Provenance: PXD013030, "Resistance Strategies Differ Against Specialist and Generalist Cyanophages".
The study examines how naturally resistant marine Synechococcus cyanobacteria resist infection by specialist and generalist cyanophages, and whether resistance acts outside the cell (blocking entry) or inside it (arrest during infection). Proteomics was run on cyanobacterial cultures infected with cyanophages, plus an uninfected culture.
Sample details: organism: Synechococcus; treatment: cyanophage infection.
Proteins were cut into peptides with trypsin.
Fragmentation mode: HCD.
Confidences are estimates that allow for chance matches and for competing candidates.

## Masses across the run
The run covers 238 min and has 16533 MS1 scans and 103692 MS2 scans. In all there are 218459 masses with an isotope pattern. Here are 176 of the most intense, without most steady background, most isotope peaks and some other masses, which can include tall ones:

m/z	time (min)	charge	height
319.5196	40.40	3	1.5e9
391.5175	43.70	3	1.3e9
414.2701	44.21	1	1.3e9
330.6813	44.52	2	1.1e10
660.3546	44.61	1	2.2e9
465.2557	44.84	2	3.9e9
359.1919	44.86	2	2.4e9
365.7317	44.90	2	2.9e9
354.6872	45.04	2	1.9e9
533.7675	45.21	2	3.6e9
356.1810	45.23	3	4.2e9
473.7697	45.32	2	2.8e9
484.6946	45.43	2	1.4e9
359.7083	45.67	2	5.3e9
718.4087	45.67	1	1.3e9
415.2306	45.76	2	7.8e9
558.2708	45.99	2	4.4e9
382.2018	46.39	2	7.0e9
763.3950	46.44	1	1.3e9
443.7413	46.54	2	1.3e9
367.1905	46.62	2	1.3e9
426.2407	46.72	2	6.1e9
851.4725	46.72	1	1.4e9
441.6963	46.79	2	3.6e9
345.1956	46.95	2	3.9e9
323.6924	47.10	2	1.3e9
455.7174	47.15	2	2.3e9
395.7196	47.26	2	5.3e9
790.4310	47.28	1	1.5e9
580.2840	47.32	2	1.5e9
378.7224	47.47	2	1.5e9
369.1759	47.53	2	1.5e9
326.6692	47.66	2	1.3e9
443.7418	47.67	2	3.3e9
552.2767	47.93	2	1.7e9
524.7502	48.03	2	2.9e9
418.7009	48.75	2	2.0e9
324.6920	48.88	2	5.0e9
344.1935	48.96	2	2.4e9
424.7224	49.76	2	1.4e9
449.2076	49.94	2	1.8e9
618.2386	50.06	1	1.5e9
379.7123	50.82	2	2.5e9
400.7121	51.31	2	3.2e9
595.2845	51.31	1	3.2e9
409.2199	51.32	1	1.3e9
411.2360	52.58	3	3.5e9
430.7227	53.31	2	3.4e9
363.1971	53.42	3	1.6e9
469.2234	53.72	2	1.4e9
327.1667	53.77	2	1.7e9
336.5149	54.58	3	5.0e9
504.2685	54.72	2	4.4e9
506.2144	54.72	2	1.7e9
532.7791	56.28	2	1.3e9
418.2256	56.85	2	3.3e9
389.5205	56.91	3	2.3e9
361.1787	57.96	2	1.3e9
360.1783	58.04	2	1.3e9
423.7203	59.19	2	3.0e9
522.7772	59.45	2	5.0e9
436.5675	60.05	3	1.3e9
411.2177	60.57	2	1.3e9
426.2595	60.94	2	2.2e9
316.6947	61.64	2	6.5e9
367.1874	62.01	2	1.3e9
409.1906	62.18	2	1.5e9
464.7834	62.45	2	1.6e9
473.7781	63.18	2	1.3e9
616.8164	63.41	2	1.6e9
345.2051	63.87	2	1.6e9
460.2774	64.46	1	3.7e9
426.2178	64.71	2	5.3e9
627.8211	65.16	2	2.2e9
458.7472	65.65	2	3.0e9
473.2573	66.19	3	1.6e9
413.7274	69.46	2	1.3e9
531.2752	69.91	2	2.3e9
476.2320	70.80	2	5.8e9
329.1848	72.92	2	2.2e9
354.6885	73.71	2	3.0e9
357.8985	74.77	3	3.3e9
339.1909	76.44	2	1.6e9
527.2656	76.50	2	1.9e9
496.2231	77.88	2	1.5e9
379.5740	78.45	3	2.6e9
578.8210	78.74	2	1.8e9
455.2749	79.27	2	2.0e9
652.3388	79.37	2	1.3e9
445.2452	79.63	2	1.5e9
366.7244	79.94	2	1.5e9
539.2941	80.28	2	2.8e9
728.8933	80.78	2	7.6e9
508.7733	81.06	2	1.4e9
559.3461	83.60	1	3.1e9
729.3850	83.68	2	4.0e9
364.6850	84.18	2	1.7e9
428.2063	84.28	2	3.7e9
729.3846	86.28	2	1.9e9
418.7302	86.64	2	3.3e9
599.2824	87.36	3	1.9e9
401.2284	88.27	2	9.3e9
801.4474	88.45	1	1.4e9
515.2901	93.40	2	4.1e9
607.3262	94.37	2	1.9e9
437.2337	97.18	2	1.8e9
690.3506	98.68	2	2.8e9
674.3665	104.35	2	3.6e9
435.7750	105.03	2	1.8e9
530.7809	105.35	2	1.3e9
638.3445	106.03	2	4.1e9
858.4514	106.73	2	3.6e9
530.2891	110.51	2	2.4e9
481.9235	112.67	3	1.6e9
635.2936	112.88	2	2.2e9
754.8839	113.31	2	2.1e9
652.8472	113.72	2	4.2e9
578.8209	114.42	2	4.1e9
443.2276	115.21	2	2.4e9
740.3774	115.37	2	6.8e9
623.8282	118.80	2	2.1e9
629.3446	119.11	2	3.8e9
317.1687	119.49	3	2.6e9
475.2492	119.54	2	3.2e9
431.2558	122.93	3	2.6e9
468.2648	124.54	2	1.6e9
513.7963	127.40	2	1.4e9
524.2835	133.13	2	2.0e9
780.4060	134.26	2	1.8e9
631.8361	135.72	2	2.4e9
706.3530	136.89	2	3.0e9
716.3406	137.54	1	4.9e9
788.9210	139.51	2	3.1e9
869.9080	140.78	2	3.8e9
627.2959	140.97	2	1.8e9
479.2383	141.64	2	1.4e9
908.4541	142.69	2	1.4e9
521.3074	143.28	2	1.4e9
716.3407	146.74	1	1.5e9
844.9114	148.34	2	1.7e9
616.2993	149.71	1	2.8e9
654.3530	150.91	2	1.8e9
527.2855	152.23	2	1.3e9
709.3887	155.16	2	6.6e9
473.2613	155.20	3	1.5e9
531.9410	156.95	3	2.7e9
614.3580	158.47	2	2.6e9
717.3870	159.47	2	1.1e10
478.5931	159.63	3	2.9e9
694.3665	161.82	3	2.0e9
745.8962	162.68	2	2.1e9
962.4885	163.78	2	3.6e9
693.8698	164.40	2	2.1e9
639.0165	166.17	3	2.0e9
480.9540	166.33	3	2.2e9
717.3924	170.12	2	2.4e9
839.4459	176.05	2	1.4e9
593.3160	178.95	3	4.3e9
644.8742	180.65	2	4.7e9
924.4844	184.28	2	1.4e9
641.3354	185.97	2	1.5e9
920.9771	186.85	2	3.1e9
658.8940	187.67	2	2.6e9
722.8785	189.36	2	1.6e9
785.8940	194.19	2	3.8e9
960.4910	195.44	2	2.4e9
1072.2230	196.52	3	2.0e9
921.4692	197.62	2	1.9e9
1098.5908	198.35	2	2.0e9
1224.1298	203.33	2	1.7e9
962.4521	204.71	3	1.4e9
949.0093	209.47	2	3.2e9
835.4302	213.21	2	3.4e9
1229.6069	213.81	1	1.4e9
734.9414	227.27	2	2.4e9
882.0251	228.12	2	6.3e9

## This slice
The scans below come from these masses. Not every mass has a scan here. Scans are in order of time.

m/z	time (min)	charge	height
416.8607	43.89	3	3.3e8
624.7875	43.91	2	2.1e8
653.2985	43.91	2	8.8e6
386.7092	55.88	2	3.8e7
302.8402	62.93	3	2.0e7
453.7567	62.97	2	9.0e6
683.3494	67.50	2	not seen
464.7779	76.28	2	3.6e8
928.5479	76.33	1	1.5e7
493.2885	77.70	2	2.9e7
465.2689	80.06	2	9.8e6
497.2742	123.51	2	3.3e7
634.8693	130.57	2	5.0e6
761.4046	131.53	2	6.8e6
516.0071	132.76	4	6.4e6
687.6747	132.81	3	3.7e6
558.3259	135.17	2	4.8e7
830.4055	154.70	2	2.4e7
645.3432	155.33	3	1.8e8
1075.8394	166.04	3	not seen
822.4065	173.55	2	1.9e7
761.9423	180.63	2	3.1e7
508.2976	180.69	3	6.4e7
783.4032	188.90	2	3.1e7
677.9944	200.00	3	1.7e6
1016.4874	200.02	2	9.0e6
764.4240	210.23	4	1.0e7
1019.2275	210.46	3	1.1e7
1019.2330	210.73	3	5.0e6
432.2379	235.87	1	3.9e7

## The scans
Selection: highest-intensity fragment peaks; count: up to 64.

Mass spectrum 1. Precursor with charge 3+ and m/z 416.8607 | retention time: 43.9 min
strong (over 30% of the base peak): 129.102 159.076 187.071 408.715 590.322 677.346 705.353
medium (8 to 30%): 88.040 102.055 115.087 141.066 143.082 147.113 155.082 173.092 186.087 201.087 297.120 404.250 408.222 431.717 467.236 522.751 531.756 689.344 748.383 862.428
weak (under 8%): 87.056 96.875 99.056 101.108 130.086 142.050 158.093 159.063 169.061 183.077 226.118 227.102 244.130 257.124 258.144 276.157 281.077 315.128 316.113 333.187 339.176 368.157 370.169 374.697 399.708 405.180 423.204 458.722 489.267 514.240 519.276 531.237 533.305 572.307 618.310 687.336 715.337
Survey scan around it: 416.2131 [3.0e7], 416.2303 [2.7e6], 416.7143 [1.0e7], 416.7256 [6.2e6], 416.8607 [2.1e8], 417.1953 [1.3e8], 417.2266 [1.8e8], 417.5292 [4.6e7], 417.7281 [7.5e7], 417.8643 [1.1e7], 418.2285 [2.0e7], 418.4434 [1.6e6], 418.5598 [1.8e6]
Best candidate: DAEANASADKEK - high
Fragment annotation: [(87.056, "N immonium"), (88.040, "a1"), (101.108, "K immonium"), (102.055, "E immonium"), (129.102, "y1-H2O"), (130.086, "y1-NH3"), (147.113, "y1"), (158.093, "internal AN-CO"), (159.076, "a2"), (169.061, "b2-H2O"), (173.092, "internal AE-CO"), (183.077, "internal AE-H2O"), (186.087, "internal AN"), (187.071, "b2"), (201.087, "internal AE"), (244.130, "internal DK"), (257.124, "internal ANA"), (258.144, "y2-H2O"), (276.157, "y2"), (297.120, "internal EAN-H2O"), (315.128, "internal EAN"), (316.113, "b3"), (339.176, "y6(2+)"), (374.697, "y7(2+)"), (404.250, "y3"), (423.204, "y8-NH3(2+)"), (431.717, "y8(2+)"), (458.722, "y9-NH3(2+)"), (467.236, "y9(2+)"), (519.276, "y4"), (522.751, "y10-H2O(2+)"), (531.756, "y10(2+)"), (572.307, "y5-H2O"), (677.346, "y6"), (748.383, "y7"), (862.428, "y8")]

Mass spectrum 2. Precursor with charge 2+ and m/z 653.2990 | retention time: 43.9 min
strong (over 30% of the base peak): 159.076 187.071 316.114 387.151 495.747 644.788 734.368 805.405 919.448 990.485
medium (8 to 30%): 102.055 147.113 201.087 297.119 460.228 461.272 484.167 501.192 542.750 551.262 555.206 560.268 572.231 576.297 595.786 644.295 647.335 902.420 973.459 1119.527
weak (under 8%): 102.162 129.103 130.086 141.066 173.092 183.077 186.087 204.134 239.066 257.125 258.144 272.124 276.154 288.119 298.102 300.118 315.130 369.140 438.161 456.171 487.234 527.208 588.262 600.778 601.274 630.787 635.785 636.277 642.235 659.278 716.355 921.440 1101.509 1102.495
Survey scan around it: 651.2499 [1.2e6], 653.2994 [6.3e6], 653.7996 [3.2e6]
Relative to scan 1, the neutral mass is about 57.02 Da heavier. Recurring here: that scan's b2, b3, y1 and y2. Moved by the same mass: scan 1's y3 to 461.272, y4 to 576.297, y6 to 734.368, y7 to 805.405, y8 to 919.448.
Best candidate: DAEANASADK[+57.0215]EK - medium
Fragment annotation: [(102.055, "E immonium"), (129.103, "y1-H2O"), (130.086, "y1-NH3"), (147.113, "y1"), (159.076, "a2"), (173.092, "internal AE-CO"), (183.077, "internal AE-H2O"), (186.087, "internal AN"), (187.071, "b2"), (201.087, "internal AE"), (257.125, "internal ANA"), (258.144, "y2-H2O"), (272.124, "internal AEA"), (276.154, "y2"), (288.119, "a3"), (297.119, "internal EAN-H2O"), (298.102, "b3-H2O"), (315.130, "internal EAN"), (316.114, "b3"), (369.140, "b4-H2O"), (387.151, "b4"), (460.228, "y8(2+)"), (461.272, "y3"), (484.167, "b5-NH3"), (487.234, "y9-NH3(2+)"), (495.747, "y9(2+)"), (501.192, "b5"), (551.262, "y10-H2O(2+)"), (555.206, "b6-NH3"), (560.268, "y10(2+)"), (572.231, "b6"), (576.297, "y4"), (595.786, "y11(2+)"), (642.235, "b7-NH3"), (644.295, "prec-H2O(2+)"), (644.788, "prec-NH3(2+)"), (647.335, "y5"), (716.355, "y6-H2O"), (734.368, "y6"), (805.405, "y7"), (902.420, "y8-NH3"), (919.448, "y8"), (973.459, "y9-NH3"), (990.485, "y9"), (1101.509, "y10-H2O"), (1102.495, "y10-NH3"), (1119.527, "y10")]

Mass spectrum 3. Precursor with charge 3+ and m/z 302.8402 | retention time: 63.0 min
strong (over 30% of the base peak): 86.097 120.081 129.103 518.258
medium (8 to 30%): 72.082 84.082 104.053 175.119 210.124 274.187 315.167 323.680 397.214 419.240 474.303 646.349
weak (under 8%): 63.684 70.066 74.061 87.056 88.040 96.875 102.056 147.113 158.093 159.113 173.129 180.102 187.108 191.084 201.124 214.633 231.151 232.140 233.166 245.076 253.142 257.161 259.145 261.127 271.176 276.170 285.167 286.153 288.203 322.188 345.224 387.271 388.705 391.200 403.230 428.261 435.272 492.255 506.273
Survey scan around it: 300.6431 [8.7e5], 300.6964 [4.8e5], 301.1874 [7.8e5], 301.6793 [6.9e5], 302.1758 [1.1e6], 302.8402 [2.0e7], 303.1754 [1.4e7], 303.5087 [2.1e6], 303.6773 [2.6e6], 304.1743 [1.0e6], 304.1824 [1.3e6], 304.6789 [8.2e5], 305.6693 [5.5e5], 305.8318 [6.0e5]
Best candidate: LFKDEVR - high
Fragment annotation: [(72.082, "V immonium"), (84.082, "K-NH3 immonium"), (86.097, "L/I immonium"), (88.040, "D immonium"), (102.056, "E immonium"), (120.081, "F immonium"), (158.093, "y1-NH3"), (175.119, "y1"), (233.166, "a2"), (245.076, "internal DE"), (257.161, "y2-NH3"), (274.187, "y2"), (276.170, "internal FK"), (315.167, "y5-NH3(2+)"), (323.680, "y5(2+)"), (388.705, "y6-NH3(2+)"), (391.200, "internal FKD"), (397.214, "y6(2+)"), (403.230, "y3"), (518.258, "y4"), (646.349, "y5")]

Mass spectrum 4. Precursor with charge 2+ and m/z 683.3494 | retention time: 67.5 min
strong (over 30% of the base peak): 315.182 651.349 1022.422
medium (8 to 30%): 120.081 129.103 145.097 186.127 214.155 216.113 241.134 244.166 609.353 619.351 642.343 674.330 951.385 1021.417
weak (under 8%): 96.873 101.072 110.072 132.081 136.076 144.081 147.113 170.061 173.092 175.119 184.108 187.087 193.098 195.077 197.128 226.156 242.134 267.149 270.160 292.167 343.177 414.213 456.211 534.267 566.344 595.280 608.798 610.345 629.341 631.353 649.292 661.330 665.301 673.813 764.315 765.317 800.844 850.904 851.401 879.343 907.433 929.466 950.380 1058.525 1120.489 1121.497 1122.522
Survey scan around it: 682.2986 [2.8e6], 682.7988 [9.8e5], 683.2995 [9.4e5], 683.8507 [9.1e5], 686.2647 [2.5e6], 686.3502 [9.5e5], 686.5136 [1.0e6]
Best candidate: RIEAM[+15.9949]IGSM[+15.9949]TPK - low
Fragment annotation: [(129.103, "y1-H2O"), (147.113, "y1"), (226.156, "y2-H2O"), (244.166, "y2"), (651.349, "prec-CH4SO(2+)"), (674.330, "prec-H2O(2+)"), (1058.525, "b10-CH4SO"), (1122.522, "b10")]

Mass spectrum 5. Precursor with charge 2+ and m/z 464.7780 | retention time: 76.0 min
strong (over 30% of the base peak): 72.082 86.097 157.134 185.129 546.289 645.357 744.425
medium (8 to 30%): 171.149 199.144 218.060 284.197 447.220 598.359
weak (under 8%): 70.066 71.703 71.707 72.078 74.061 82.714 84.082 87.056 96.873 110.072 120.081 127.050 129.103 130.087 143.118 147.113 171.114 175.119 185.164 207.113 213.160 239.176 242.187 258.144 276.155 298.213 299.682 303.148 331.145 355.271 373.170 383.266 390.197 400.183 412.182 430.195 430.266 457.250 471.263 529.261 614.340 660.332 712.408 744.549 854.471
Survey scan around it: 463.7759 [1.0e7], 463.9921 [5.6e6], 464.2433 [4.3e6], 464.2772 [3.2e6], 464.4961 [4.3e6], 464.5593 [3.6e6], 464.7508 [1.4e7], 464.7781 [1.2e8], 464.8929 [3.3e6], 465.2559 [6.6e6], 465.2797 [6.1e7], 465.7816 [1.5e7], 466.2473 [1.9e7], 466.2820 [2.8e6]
Best candidate: AIVVVGNEK - high
Fragment annotation: [(72.082, "V immonium"), (84.082, "K-NH3 immonium"), (86.097, "L/I immonium"), (87.056, "N immonium"), (129.103, "y1-H2O"), (130.087, "y1-NH3"), (147.113, "y1"), (157.134, "a2"), (171.149, "internal VV-CO"), (185.129, "b2"), (185.164, "internal IV-CO"), (199.144, "internal VV"), (213.160, "internal IV"), (258.144, "y2-H2O"), (276.155, "y2"), (284.197, "b3"), (298.213, "internal VVV"), (355.271, "a4"), (373.170, "y3-NH3"), (383.266, "b4"), (390.197, "y3"), (400.183, "internal VGNE"), (430.195, "y4-NH3"), (447.220, "y4"), (529.261, "y5-NH3"), (546.289, "y5"), (645.357, "y6"), (744.425, "y7")]

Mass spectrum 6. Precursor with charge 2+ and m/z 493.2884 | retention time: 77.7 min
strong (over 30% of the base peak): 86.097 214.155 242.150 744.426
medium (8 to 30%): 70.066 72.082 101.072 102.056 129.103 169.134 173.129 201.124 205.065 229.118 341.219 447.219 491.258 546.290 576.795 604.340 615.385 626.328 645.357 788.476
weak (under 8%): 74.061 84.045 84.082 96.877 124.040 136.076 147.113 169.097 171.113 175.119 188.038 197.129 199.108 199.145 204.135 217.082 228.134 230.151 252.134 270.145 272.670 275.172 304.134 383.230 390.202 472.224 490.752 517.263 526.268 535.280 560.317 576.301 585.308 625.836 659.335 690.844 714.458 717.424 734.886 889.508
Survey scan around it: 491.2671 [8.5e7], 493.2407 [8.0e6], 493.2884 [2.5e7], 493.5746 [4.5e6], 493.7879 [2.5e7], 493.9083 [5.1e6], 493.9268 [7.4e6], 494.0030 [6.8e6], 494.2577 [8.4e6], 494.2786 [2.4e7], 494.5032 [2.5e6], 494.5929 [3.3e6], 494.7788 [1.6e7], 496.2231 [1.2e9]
Relative to scan 5, the neutral mass is about 57.02 Da heavier. Shared peaks include scan 5's y1, y3, y4, y5, y6 and y7. Moved by the same mass: scan 5's b2 to 242.150, b3 to 341.219.
Best candidate: [+57.0215]-AIVVVGNEK - medium
Fragment annotation: [(72.082, "V immonium"), (84.045, "E-H2O immonium"), (84.082, "K-NH3 immonium"), (86.097, "L/I immonium"), (101.072, "a1"), (102.056, "E immonium"), (129.103, "y1-H2O"), (147.113, "y1"), (199.145, "internal VV"), (214.155, "a2"), (242.150, "b2"), (341.219, "b3"), (390.202, "y3"), (447.219, "y4"), (546.290, "y5"), (645.357, "y6"), (744.426, "y7")]

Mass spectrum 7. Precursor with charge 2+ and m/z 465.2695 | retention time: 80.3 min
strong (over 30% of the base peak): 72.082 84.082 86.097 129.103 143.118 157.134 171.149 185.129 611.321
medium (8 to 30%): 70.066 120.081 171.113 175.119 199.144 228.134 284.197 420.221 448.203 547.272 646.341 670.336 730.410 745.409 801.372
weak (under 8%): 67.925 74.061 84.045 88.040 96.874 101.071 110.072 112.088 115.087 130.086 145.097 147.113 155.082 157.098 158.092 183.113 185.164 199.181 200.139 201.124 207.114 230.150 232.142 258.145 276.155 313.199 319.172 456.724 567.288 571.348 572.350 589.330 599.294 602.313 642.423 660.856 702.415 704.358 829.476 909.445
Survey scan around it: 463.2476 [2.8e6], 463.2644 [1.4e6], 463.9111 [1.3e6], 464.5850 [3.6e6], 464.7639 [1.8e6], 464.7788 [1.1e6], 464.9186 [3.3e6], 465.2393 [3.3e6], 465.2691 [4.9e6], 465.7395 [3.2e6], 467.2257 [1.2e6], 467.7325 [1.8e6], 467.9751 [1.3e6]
Compared with scan 5, the neutral mass is about 0.98 Da heavier. Recurring here: that scan's b2, b3, y1 and y2. Shifted by that mass: scan 5's y4 to 448.203, y5 to 547.272, y6 to 646.341, y7 to 745.409.
Best candidate: AIVVVGN[+0.9840]EK - high
Fragment annotation: [(72.082, "V immonium"), (84.045, "E-H2O immonium"), (84.082, "K-NH3 immonium"), (86.097, "L/I immonium"), (129.103, "y1-H2O"), (130.086, "y1-NH3"), (147.113, "y1"), (157.134, "a2"), (185.129, "b2"), (258.145, "y2-H2O"), (276.155, "y2"), (284.197, "b3"), (448.203, "y4"), (547.272, "y5"), (646.341, "y6"), (745.409, "y7")]

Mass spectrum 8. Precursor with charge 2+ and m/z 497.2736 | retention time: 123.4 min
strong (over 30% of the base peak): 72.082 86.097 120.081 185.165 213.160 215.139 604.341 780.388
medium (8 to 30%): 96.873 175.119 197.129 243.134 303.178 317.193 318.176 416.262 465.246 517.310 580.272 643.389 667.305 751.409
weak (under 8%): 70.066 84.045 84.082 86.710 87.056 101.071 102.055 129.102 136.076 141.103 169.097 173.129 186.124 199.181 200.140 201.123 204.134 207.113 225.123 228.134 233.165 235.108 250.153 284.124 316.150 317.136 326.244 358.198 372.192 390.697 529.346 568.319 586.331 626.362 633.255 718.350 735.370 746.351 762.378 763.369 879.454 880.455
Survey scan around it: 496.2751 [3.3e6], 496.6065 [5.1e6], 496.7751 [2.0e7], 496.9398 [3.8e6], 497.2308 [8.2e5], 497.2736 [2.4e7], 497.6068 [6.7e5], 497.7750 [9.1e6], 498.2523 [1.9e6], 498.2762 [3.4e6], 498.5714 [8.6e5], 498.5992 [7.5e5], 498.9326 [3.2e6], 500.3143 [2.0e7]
Best candidate: ELFSTLQR - high
Fragment annotation: [(84.045, "E-H2O immonium"), (86.097, "L/I immonium"), (101.071, "Q immonium"), (102.055, "a1"), (120.081, "F immonium"), (175.119, "y1"), (207.113, "internal FS-CO"), (215.139, "a2"), (225.123, "b2-H2O"), (235.108, "internal FS"), (243.134, "b2"), (250.153, "y4-H2O(2+)"), (303.178, "y2"), (372.192, "b3-H2O"), (416.262, "y3"), (517.310, "y4"), (586.331, "y5-H2O"), (604.341, "y5"), (751.409, "y6")]

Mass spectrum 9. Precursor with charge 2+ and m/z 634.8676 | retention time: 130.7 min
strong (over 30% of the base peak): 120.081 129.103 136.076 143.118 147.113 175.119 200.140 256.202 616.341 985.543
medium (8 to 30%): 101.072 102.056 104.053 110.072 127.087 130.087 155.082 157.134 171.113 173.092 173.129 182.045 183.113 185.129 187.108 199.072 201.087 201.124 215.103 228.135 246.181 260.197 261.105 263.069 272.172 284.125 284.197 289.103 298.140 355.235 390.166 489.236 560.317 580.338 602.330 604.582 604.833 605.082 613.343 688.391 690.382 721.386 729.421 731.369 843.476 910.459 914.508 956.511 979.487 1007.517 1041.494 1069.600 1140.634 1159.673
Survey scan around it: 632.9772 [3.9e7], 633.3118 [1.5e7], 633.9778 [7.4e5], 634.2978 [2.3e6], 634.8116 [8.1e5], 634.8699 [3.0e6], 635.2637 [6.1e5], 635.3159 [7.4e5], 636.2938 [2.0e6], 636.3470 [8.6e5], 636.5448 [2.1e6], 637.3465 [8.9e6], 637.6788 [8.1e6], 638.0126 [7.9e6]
Best candidate: KALAEYYAVLK - fairly high
Fragment annotation: [(102.056, "E immonium"), (129.103, "y1-H2O"), (130.087, "y1-NH3"), (136.076, "Y immonium"), (147.113, "y1"), (183.113, "b2-NH3"), (200.140, "b2"), (260.197, "y2"), (956.511, "y8"), (1069.600, "y9"), (1140.634, "y10")]

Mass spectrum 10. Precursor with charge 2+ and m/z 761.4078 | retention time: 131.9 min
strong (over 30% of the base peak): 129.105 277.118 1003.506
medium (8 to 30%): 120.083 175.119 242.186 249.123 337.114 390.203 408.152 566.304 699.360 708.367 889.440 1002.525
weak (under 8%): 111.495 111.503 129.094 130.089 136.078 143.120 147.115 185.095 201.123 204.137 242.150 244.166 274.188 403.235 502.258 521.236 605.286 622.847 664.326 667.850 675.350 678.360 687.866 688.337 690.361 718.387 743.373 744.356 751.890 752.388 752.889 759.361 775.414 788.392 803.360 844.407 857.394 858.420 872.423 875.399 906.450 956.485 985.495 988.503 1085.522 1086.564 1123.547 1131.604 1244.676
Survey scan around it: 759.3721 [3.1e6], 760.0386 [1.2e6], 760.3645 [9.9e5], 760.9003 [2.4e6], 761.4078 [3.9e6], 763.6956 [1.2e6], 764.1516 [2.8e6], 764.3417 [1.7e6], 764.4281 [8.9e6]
Best candidate: no peptide assigned
Some peaks fit a peptide that may have been co-isolated: FELKPSTISDEVR (2+), giving y1 175.119, y2 274.188, b2 277.118, b3 390.203, y5 605.286, y8 906.450, y9 1003.506, y10 1131.604, y11 1244.676

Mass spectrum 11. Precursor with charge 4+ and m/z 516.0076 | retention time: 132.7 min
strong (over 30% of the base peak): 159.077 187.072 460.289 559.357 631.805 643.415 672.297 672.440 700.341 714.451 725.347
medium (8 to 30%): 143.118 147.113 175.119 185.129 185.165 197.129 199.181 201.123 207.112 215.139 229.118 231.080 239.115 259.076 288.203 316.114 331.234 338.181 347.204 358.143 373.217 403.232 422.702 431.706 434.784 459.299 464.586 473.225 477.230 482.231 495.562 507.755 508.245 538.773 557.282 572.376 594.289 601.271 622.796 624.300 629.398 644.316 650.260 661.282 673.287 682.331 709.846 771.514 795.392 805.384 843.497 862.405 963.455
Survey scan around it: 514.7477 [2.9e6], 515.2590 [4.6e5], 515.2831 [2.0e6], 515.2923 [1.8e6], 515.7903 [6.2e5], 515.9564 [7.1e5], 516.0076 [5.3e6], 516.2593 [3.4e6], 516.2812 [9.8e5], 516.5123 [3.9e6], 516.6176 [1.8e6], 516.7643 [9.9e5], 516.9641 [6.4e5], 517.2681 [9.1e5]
Best candidate: VTHASFGVGEITHTFGSGEK - high
Fragment annotation: [(147.113, "y1"), (201.123, "b2"), (338.181, "b3"), (422.702, "y8-H2O(2+)"), (431.706, "y8(2+)"), (473.225, "y9-H2O(2+)"), (477.230, "y5"), (482.231, "y9(2+)"), (538.773, "y10(2+)"), (594.289, "y11-H2O(2+)"), (622.796, "y12-H2O(2+)"), (624.300, "y6"), (631.805, "y12(2+)"), (682.331, "b7-H2O"), (700.341, "b7"), (709.846, "y14(2+)"), (725.347, "y7"), (862.405, "y8"), (963.455, "y9")]

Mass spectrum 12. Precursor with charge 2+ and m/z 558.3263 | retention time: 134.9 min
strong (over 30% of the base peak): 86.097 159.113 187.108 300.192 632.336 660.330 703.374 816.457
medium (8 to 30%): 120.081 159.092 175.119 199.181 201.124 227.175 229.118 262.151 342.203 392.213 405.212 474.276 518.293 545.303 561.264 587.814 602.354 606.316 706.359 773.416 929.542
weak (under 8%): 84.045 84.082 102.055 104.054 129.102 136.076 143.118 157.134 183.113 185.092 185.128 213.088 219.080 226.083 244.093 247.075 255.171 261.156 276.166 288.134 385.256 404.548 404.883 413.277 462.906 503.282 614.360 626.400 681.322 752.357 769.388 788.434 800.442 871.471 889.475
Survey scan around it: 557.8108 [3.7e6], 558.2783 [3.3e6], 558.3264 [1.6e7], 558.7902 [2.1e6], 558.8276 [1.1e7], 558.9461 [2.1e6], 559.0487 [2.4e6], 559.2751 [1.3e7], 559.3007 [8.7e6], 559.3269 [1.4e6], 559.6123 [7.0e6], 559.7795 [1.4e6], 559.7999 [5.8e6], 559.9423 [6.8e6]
Best candidate: SVLLASAALDR - high
Fragment annotation: [(86.097, "L/I immonium"), (157.134, "internal LA-CO"), (159.113, "a2"), (175.119, "y1"), (185.128, "internal LA"), (187.108, "b2"), (199.181, "internal LL-CO"), (227.175, "internal LL"), (300.192, "b3"), (413.277, "b4"), (545.303, "y5"), (632.336, "y6"), (703.374, "y7"), (816.457, "y8"), (929.542, "y9")]
Apparently also in the isolation window: EVTWVLENK (2+), giving b2 229.118, y2 261.156, y4 503.282, y5 602.354, y6 788.434, y7 889.475

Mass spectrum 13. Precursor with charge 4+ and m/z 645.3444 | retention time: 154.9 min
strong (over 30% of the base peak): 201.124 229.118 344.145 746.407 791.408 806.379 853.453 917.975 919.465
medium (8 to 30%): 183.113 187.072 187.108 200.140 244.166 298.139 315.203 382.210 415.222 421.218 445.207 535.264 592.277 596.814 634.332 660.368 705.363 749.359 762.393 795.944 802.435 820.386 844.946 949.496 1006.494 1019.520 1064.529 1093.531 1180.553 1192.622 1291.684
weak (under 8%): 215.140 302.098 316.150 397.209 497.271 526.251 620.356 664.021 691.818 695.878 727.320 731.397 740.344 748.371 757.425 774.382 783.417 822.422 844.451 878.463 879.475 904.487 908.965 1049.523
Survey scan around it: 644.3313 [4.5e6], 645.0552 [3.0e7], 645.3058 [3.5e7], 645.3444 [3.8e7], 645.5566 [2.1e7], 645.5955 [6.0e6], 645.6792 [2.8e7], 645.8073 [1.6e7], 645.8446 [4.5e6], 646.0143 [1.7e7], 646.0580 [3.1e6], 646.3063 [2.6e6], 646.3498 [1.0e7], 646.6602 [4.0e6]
Best candidate: TALMARVEDVTVVKDFGTSLEAPK with an M+1 precursor - high
Fragment annotation: [(244.166, "y2"), (298.139, "internal EAP"), (315.203, "y3"), (316.150, "internal DVT"), (344.145, "internal VED"), (415.222, "internal DVTV"), (596.814, "y11(2+)"), (695.878, "y13(2+)"), (746.407, "y14(2+)"), (757.425, "b14(2+)"), (795.944, "y15(2+)"), (802.435, "y8"), (844.451, "y16-H2O(2+)"), (844.946, "y16-NH3(2+)"), (853.453, "y16(2+)"), (879.475, "b16-H2O(2+)"), (908.965, "y17-H2O(2+)"), (917.975, "y17(2+)"), (949.496, "y9"), (1064.529, "y10"), (1192.622, "y11"), (1291.684, "y12")]

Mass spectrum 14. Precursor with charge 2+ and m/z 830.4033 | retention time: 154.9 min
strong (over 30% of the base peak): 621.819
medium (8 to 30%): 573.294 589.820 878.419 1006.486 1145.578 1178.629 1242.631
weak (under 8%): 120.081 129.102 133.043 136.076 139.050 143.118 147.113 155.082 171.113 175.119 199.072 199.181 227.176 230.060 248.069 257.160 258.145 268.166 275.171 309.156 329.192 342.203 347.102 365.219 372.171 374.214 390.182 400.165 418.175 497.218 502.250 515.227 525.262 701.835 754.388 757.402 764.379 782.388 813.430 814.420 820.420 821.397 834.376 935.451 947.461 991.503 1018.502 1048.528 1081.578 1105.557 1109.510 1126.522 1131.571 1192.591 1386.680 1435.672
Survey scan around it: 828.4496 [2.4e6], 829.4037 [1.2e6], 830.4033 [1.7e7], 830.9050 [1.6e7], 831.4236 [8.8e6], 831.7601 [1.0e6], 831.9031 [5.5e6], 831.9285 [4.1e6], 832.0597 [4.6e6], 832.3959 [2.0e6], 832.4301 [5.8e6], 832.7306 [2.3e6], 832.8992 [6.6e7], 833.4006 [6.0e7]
Best candidate: GLSC[+57.0215]PPGLGPFTM[+15.9949]GPR - high
Fragment annotation: [(120.081, "F immonium"), (133.043, "C(cam) immonium"), (143.118, "a2"), (155.082, "internal PG"), (171.113, "b2"), (175.119, "y1"), (230.060, "internal SC[+57.0215]-H2O"), (248.069, "internal SC[+57.0215]"), (258.145, "b3"), (268.166, "internal PGL"), (329.192, "y3"), (365.219, "internal PPGL"), (390.182, "a4"), (400.165, "b4-H2O"), (418.175, "b4"), (497.218, "b5-H2O"), (515.227, "b5"), (573.294, "y11(2+)"), (589.820, "y12-CH4SO(2+)"), (621.819, "y12(2+)"), (701.835, "y13(2+)"), (754.388, "a8"), (757.402, "y7-CH4SO"), (764.379, "b8-H2O"), (782.388, "b8"), (814.420, "y8-CH4SO"), (821.397, "y7"), (878.419, "y8"), (991.503, "y9"), (1048.528, "y10"), (1081.578, "y11-CH4SO"), (1145.578, "y11"), (1178.629, "y12-CH4SO"), (1242.631, "y12")]

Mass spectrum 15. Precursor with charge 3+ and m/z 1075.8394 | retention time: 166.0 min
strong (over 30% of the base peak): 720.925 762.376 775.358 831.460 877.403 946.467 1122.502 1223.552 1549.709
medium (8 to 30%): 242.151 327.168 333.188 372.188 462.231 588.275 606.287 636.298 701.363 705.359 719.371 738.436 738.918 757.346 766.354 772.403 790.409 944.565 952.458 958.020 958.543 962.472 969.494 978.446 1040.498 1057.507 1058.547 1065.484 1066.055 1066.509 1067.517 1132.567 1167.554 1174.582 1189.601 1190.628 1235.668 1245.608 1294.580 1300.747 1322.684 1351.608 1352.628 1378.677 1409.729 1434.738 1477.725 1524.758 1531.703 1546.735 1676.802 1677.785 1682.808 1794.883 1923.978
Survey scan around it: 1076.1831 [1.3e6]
Best candidate: TAQAYALANGLGIQDGMPTGATGSTN[+0.9840]GGSVEASR with an M+1 precursor - fairly high
Fragment annotation: [(242.151, "internal IQ"), (327.168, "internal PTGA"), (333.188, "y3"), (372.188, "b4"), (462.231, "y4"), (588.275, "b6-H2O"), (606.287, "b6"), (701.363, "b7-H2O"), (705.359, "y7"), (719.371, "b7"), (762.376, "y8"), (766.354, "y17-H2O(2+)"), (772.403, "b8-H2O"), (775.358, "y17(2+)"), (790.409, "b8"), (877.403, "y9"), (978.446, "y10"), (1065.484, "y11"), (1122.502, "y12"), (1223.552, "y13"), (1294.580, "y14"), (1351.608, "y15"), (1531.703, "y17-H2O"), (1549.709, "y17")]

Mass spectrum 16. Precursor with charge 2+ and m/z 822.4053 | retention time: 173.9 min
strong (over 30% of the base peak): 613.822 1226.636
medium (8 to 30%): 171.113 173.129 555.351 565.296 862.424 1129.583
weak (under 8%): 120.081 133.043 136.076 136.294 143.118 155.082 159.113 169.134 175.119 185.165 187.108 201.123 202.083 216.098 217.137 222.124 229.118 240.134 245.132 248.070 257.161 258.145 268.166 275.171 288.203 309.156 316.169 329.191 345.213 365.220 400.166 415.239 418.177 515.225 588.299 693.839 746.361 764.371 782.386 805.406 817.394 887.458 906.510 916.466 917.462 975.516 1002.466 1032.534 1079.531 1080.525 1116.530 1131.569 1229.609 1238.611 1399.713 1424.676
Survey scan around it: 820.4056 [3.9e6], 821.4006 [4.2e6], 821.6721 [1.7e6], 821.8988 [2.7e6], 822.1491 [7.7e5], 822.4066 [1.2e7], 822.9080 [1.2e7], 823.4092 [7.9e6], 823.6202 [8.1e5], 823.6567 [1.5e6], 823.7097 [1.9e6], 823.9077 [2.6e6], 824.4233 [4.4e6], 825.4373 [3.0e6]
Against scan 14, this peptide measures about 16.00 Da lighter. Recurring here: that scan's b2, b3, b4, b5, b8, y1 and y3. Moved by the same mass: scan 14's y7 to 805.406, y8 to 862.424, y9 to 975.516, y10 to 1032.534, y11 to 1129.583.
Best candidate: GLSC[+57.0215]PPGLGPFTMGPR - high
Fragment annotation: [(120.081, "F immonium"), (133.043, "C(cam) immonium"), (143.118, "a2"), (155.082, "internal PG"), (171.113, "b2"), (173.129, "internal LS-CO"), (175.119, "y1"), (201.123, "internal LS"), (240.134, "b3-H2O"), (248.070, "internal SC[+57.0215]"), (258.145, "b3"), (268.166, "internal PGL"), (329.191, "y3"), (365.220, "internal PPGL"), (400.166, "b4-H2O"), (418.177, "b4"), (515.225, "b5"), (565.296, "y11(2+)"), (613.822, "y12(2+)"), (693.839, "y13(2+)"), (764.371, "b8-H2O"), (782.386, "b8"), (805.406, "y7"), (862.424, "y8"), (975.516, "y9"), (1032.534, "y10"), (1129.583, "y11"), (1226.636, "y12")]

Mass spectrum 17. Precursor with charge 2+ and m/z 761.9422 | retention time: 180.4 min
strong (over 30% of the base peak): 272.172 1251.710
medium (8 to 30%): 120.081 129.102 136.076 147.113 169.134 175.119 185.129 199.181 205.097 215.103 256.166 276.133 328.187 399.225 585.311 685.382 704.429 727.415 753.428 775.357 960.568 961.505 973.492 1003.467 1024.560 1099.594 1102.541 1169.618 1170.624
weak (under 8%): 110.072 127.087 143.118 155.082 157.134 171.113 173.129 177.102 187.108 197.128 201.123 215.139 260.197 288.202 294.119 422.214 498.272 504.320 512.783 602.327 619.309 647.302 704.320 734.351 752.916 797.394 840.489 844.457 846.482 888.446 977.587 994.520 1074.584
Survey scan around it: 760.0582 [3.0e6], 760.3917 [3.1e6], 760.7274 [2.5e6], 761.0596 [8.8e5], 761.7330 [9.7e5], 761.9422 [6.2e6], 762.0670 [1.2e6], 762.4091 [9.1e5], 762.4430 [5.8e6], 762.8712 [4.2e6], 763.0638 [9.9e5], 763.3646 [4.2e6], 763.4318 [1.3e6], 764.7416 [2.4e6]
Best candidate: DVIAFPLLRPEPR - high
Fragment annotation: [(120.081, "F immonium"), (175.119, "y1"), (187.108, "a2"), (215.103, "b2"), (272.172, "y2"), (328.187, "b3"), (399.225, "b4"), (498.272, "y4"), (704.429, "y12(2+)"), (753.428, "prec-NH3(2+)"), (960.568, "y8-NH3"), (977.587, "y8"), (1251.710, "b11")]

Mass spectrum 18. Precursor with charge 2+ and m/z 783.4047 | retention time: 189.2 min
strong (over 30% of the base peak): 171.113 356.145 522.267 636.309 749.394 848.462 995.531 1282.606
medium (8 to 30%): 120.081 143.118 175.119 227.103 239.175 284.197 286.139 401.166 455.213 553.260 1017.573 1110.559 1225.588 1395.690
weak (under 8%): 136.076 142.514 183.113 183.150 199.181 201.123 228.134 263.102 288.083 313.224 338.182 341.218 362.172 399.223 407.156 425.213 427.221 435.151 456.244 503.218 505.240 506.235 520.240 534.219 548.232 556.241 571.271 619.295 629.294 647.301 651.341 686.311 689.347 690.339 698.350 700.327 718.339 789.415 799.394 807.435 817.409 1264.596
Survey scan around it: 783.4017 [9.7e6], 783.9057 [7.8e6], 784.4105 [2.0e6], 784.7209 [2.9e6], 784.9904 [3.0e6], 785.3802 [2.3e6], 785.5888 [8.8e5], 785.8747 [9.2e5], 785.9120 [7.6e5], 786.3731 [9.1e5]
Best candidate: GLLGDDFVLNPSYR - high
Fragment annotation: [(120.081, "F immonium"), (136.076, "Y immonium"), (143.118, "a2"), (171.113, "b2"), (175.119, "y1"), (228.134, "internal LN"), (263.102, "internal DF"), (284.197, "b3"), (286.139, "internal LGD"), (288.083, "internal GDD"), (313.224, "a4"), (338.182, "y2"), (341.218, "b4"), (362.172, "internal DFV"), (399.223, "internal LLGD"), (401.166, "internal LGDD"), (425.213, "y3"), (435.151, "internal GDDF"), (456.244, "b5"), (505.240, "y4-NH3"), (522.267, "y4"), (553.260, "b6-H2O"), (571.271, "b6"), (636.309, "y5"), (689.347, "y12-H2O(2+)"), (698.350, "y12(2+)"), (700.327, "b7-H2O"), (718.339, "b7"), (749.394, "y6"), (789.415, "a8"), (799.394, "b8-H2O"), (817.409, "b8"), (848.462, "y7"), (995.531, "y8"), (1110.559, "y9"), (1225.588, "y10"), (1264.596, "y11-H2O"), (1282.606, "y11"), (1395.690, "y12")]

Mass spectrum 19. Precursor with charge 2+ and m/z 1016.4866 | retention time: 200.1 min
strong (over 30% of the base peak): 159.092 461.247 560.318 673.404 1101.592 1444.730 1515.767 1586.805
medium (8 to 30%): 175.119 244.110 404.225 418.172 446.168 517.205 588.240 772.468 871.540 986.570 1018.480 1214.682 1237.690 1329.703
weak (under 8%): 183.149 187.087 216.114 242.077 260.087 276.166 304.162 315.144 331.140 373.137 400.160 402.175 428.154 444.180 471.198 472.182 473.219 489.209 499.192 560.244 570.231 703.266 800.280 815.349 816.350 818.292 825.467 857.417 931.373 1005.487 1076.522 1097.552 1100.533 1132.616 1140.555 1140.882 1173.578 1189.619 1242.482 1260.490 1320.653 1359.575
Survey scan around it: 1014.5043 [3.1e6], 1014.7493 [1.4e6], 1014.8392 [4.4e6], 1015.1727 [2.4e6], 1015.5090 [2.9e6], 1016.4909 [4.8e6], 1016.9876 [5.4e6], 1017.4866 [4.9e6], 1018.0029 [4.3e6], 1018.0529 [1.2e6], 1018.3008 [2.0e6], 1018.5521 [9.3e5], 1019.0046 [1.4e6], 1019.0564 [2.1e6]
Best candidate: DSGWAADDIDDVVLVGGATR - high
Fragment annotation: [(159.092, "W immonium"), (175.119, "y1"), (216.114, "internal GW-CO"), (242.077, "b3-H2O"), (244.110, "internal GW"), (260.087, "b3"), (276.166, "y2"), (315.144, "internal GWA"), (331.140, "internal SGW"), (373.137, "internal AADD"), (402.175, "internal SGWA"), (404.225, "y4"), (418.172, "a4"), (428.154, "b4-H2O"), (446.168, "b4"), (461.247, "y5"), (489.209, "a5"), (499.192, "b5-H2O"), (517.205, "b5"), (560.244, "a6"), (560.318, "y6"), (570.231, "b6-H2O"), (588.240, "b6"), (673.404, "y7"), (703.266, "b7"), (772.468, "y8"), (800.280, "b8-H2O"), (818.292, "b8"), (871.540, "y9"), (931.373, "b9"), (986.570, "y10"), (1101.592, "y11"), (1214.682, "y12"), (1242.482, "b12-H2O"), (1260.490, "b12"), (1329.703, "y13"), (1359.575, "b13"), (1444.730, "y14"), (1515.767, "y15"), (1586.805, "y16")]

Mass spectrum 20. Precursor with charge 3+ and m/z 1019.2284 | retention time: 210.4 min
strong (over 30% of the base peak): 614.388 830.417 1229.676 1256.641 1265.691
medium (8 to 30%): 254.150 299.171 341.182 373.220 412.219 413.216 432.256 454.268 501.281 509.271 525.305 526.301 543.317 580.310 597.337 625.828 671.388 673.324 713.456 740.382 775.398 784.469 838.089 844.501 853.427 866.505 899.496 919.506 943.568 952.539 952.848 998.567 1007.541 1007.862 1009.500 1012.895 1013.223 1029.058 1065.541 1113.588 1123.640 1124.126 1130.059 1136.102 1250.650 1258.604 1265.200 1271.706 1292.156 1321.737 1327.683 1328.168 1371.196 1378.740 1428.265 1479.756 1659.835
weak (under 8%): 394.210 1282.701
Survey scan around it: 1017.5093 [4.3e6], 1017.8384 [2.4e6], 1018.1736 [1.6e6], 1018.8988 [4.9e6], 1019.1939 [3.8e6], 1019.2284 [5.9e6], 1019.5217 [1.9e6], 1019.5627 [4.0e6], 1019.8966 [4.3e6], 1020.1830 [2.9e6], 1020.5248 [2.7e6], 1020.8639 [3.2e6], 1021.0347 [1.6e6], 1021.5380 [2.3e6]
Best candidate: AQVNLAPDKELLGLLTQHDVDIAVQPTR with an M+1 precursor - high
Fragment annotation: [(299.171, "b3"), (341.182, "internal PDK"), (373.220, "y3"), (412.219, "internal APDK"), (413.216, "b4"), (501.281, "y4"), (509.271, "b5-NH3"), (526.301, "b5"), (580.310, "b6-NH3"), (597.337, "b6"), (625.828, "y11(2+)"), (671.388, "y6"), (740.382, "y13(2+)"), (784.469, "y7"), (899.496, "y8"), (919.506, "b9-H2O"), (998.567, "y9"), (1012.895, "prec-H2O(3+)"), (1013.223, "prec-NH3(3+)"), (1029.058, "b19(2+)"), (1113.588, "y10"), (1123.640, "y20(2+)"), (1136.102, "b21(2+)"), (1229.676, "y22(2+)"), (1250.650, "y11"), (1265.200, "y23(2+)"), (1321.737, "y24(2+)"), (1378.740, "y25(2+)"), (1479.756, "y13")]

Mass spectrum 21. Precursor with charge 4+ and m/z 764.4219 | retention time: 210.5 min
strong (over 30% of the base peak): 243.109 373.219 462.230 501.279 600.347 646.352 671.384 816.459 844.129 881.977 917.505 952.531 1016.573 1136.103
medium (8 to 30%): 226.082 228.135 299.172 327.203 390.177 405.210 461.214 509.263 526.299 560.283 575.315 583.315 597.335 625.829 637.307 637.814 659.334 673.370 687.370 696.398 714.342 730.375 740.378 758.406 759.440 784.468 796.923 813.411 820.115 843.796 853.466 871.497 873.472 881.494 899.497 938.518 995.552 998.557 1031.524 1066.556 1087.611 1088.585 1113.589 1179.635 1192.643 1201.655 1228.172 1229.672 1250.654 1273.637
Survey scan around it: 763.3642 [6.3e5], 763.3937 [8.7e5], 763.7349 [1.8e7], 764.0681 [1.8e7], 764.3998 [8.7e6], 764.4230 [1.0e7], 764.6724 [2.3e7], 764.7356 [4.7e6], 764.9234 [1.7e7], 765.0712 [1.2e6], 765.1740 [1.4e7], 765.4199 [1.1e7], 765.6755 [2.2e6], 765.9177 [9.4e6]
Best candidate: AQVNLAPDKELLGLLTQHDVDIAVQPTR - high
Fragment annotation: [(228.135, "internal QV"), (299.172, "b3"), (327.203, "internal VNL"), (373.219, "y3"), (501.279, "y4"), (526.299, "b5"), (583.315, "y5-NH3"), (597.335, "b6"), (600.347, "y5"), (625.829, "y11(2+)"), (671.384, "y6"), (740.378, "y13(2+)"), (784.468, "y7"), (796.923, "y14(2+)"), (820.115, "y22(3+)"), (843.796, "y23(3+)"), (844.129, "y23(3+) M+1"), (853.466, "y15(2+)"), (881.494, "y24(3+)"), (881.977, "y16(2+)"), (899.497, "y8"), (938.518, "y17(2+)"), (952.531, "y26(3+)"), (998.557, "y9"), (1066.556, "b10"), (1113.589, "y10"), (1136.103, "b21(2+)"), (1179.635, "b11"), (1192.643, "b22(2+)"), (1228.172, "b23(2+)"), (1229.672, "y22(2+)"), (1250.654, "y11")]

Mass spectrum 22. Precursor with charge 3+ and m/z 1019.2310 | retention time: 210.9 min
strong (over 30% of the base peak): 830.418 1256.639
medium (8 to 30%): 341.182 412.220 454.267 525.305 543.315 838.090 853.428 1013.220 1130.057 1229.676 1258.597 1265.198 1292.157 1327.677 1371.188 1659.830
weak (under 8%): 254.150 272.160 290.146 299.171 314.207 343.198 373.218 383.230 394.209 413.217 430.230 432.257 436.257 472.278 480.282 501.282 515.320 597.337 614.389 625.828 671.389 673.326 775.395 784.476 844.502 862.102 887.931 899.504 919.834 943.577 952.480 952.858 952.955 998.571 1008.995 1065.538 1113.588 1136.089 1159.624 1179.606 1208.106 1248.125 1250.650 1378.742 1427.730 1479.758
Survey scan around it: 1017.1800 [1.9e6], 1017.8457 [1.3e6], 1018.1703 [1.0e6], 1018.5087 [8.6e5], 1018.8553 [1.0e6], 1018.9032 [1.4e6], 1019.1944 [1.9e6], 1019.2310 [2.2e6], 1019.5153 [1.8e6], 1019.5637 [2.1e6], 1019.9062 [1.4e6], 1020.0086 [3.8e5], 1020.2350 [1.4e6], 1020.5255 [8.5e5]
Best candidate: AQVNLAPDKELLGLLTQHDVDIAVQPTR with an M+1 precursor - fairly high
Fragment annotation: [(299.171, "b3"), (373.218, "y3"), (413.217, "b4"), (501.282, "y4"), (597.337, "b6"), (625.828, "y11(2+)"), (671.389, "y6"), (784.476, "y7"), (899.504, "y8"), (998.571, "y9"), (1013.220, "prec-NH3(3+)"), (1113.588, "y10"), (1136.089, "b21(2+)"), (1229.676, "y22(2+)"), (1250.650, "y11"), (1265.198, "y23(2+)"), (1378.742, "y25(2+)"), (1479.758, "y13")]

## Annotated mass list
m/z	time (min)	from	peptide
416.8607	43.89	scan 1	DAEANASADKEK
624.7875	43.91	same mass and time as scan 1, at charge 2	DAEANASADKEK
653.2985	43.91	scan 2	DAEANASADK[+57.0215]EK (uncertain)
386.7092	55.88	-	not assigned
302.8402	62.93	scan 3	LFKDEVR
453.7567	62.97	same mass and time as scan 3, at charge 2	LFKDEVR
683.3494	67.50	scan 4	RIEAM[+15.9949]IGSM[+15.9949]TPK (uncertain)
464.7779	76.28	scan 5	AIVVVGNEK
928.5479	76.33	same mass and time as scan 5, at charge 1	AIVVVGNEK
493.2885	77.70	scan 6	[+57.0215]-AIVVVGNEK (uncertain)
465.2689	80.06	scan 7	AIVVVGN[+0.9840]EK
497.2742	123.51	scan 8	ELFSTLQR
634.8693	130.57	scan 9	KALAEYYAVLK
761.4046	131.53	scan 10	not assigned
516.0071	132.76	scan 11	VTHASFGVGEITHTFGSGEK
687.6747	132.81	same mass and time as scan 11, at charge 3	VTHASFGVGEITHTFGSGEK
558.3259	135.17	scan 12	SVLLASAALDR
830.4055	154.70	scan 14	GLSC[+57.0215]PPGLGPFTM[+15.9949]GPR
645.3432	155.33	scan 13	TALMARVEDVTVVKDFGTSLEAPK with an M+1 precursor
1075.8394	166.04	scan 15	TAQAYALANGLGIQDGMPTGATGSTN[+0.9840]GGSVEASR with an M+1 precursor
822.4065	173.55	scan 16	GLSC[+57.0215]PPGLGPFTMGPR
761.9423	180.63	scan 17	DVIAFPLLRPEPR
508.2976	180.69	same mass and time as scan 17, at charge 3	DVIAFPLLRPEPR
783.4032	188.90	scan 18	GLLGDDFVLNPSYR
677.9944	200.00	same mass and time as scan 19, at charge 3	DSGWAADDIDDVVLVGGATR
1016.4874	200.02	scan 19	DSGWAADDIDDVVLVGGATR
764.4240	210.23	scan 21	AQVNLAPDKELLGLLTQHDVDIAVQPTR
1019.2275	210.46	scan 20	AQVNLAPDKELLGLLTQHDVDIAVQPTR with an M+1 precursor
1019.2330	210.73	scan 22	AQVNLAPDKELLGLLTQHDVDIAVQPTR with an M+1 precursor
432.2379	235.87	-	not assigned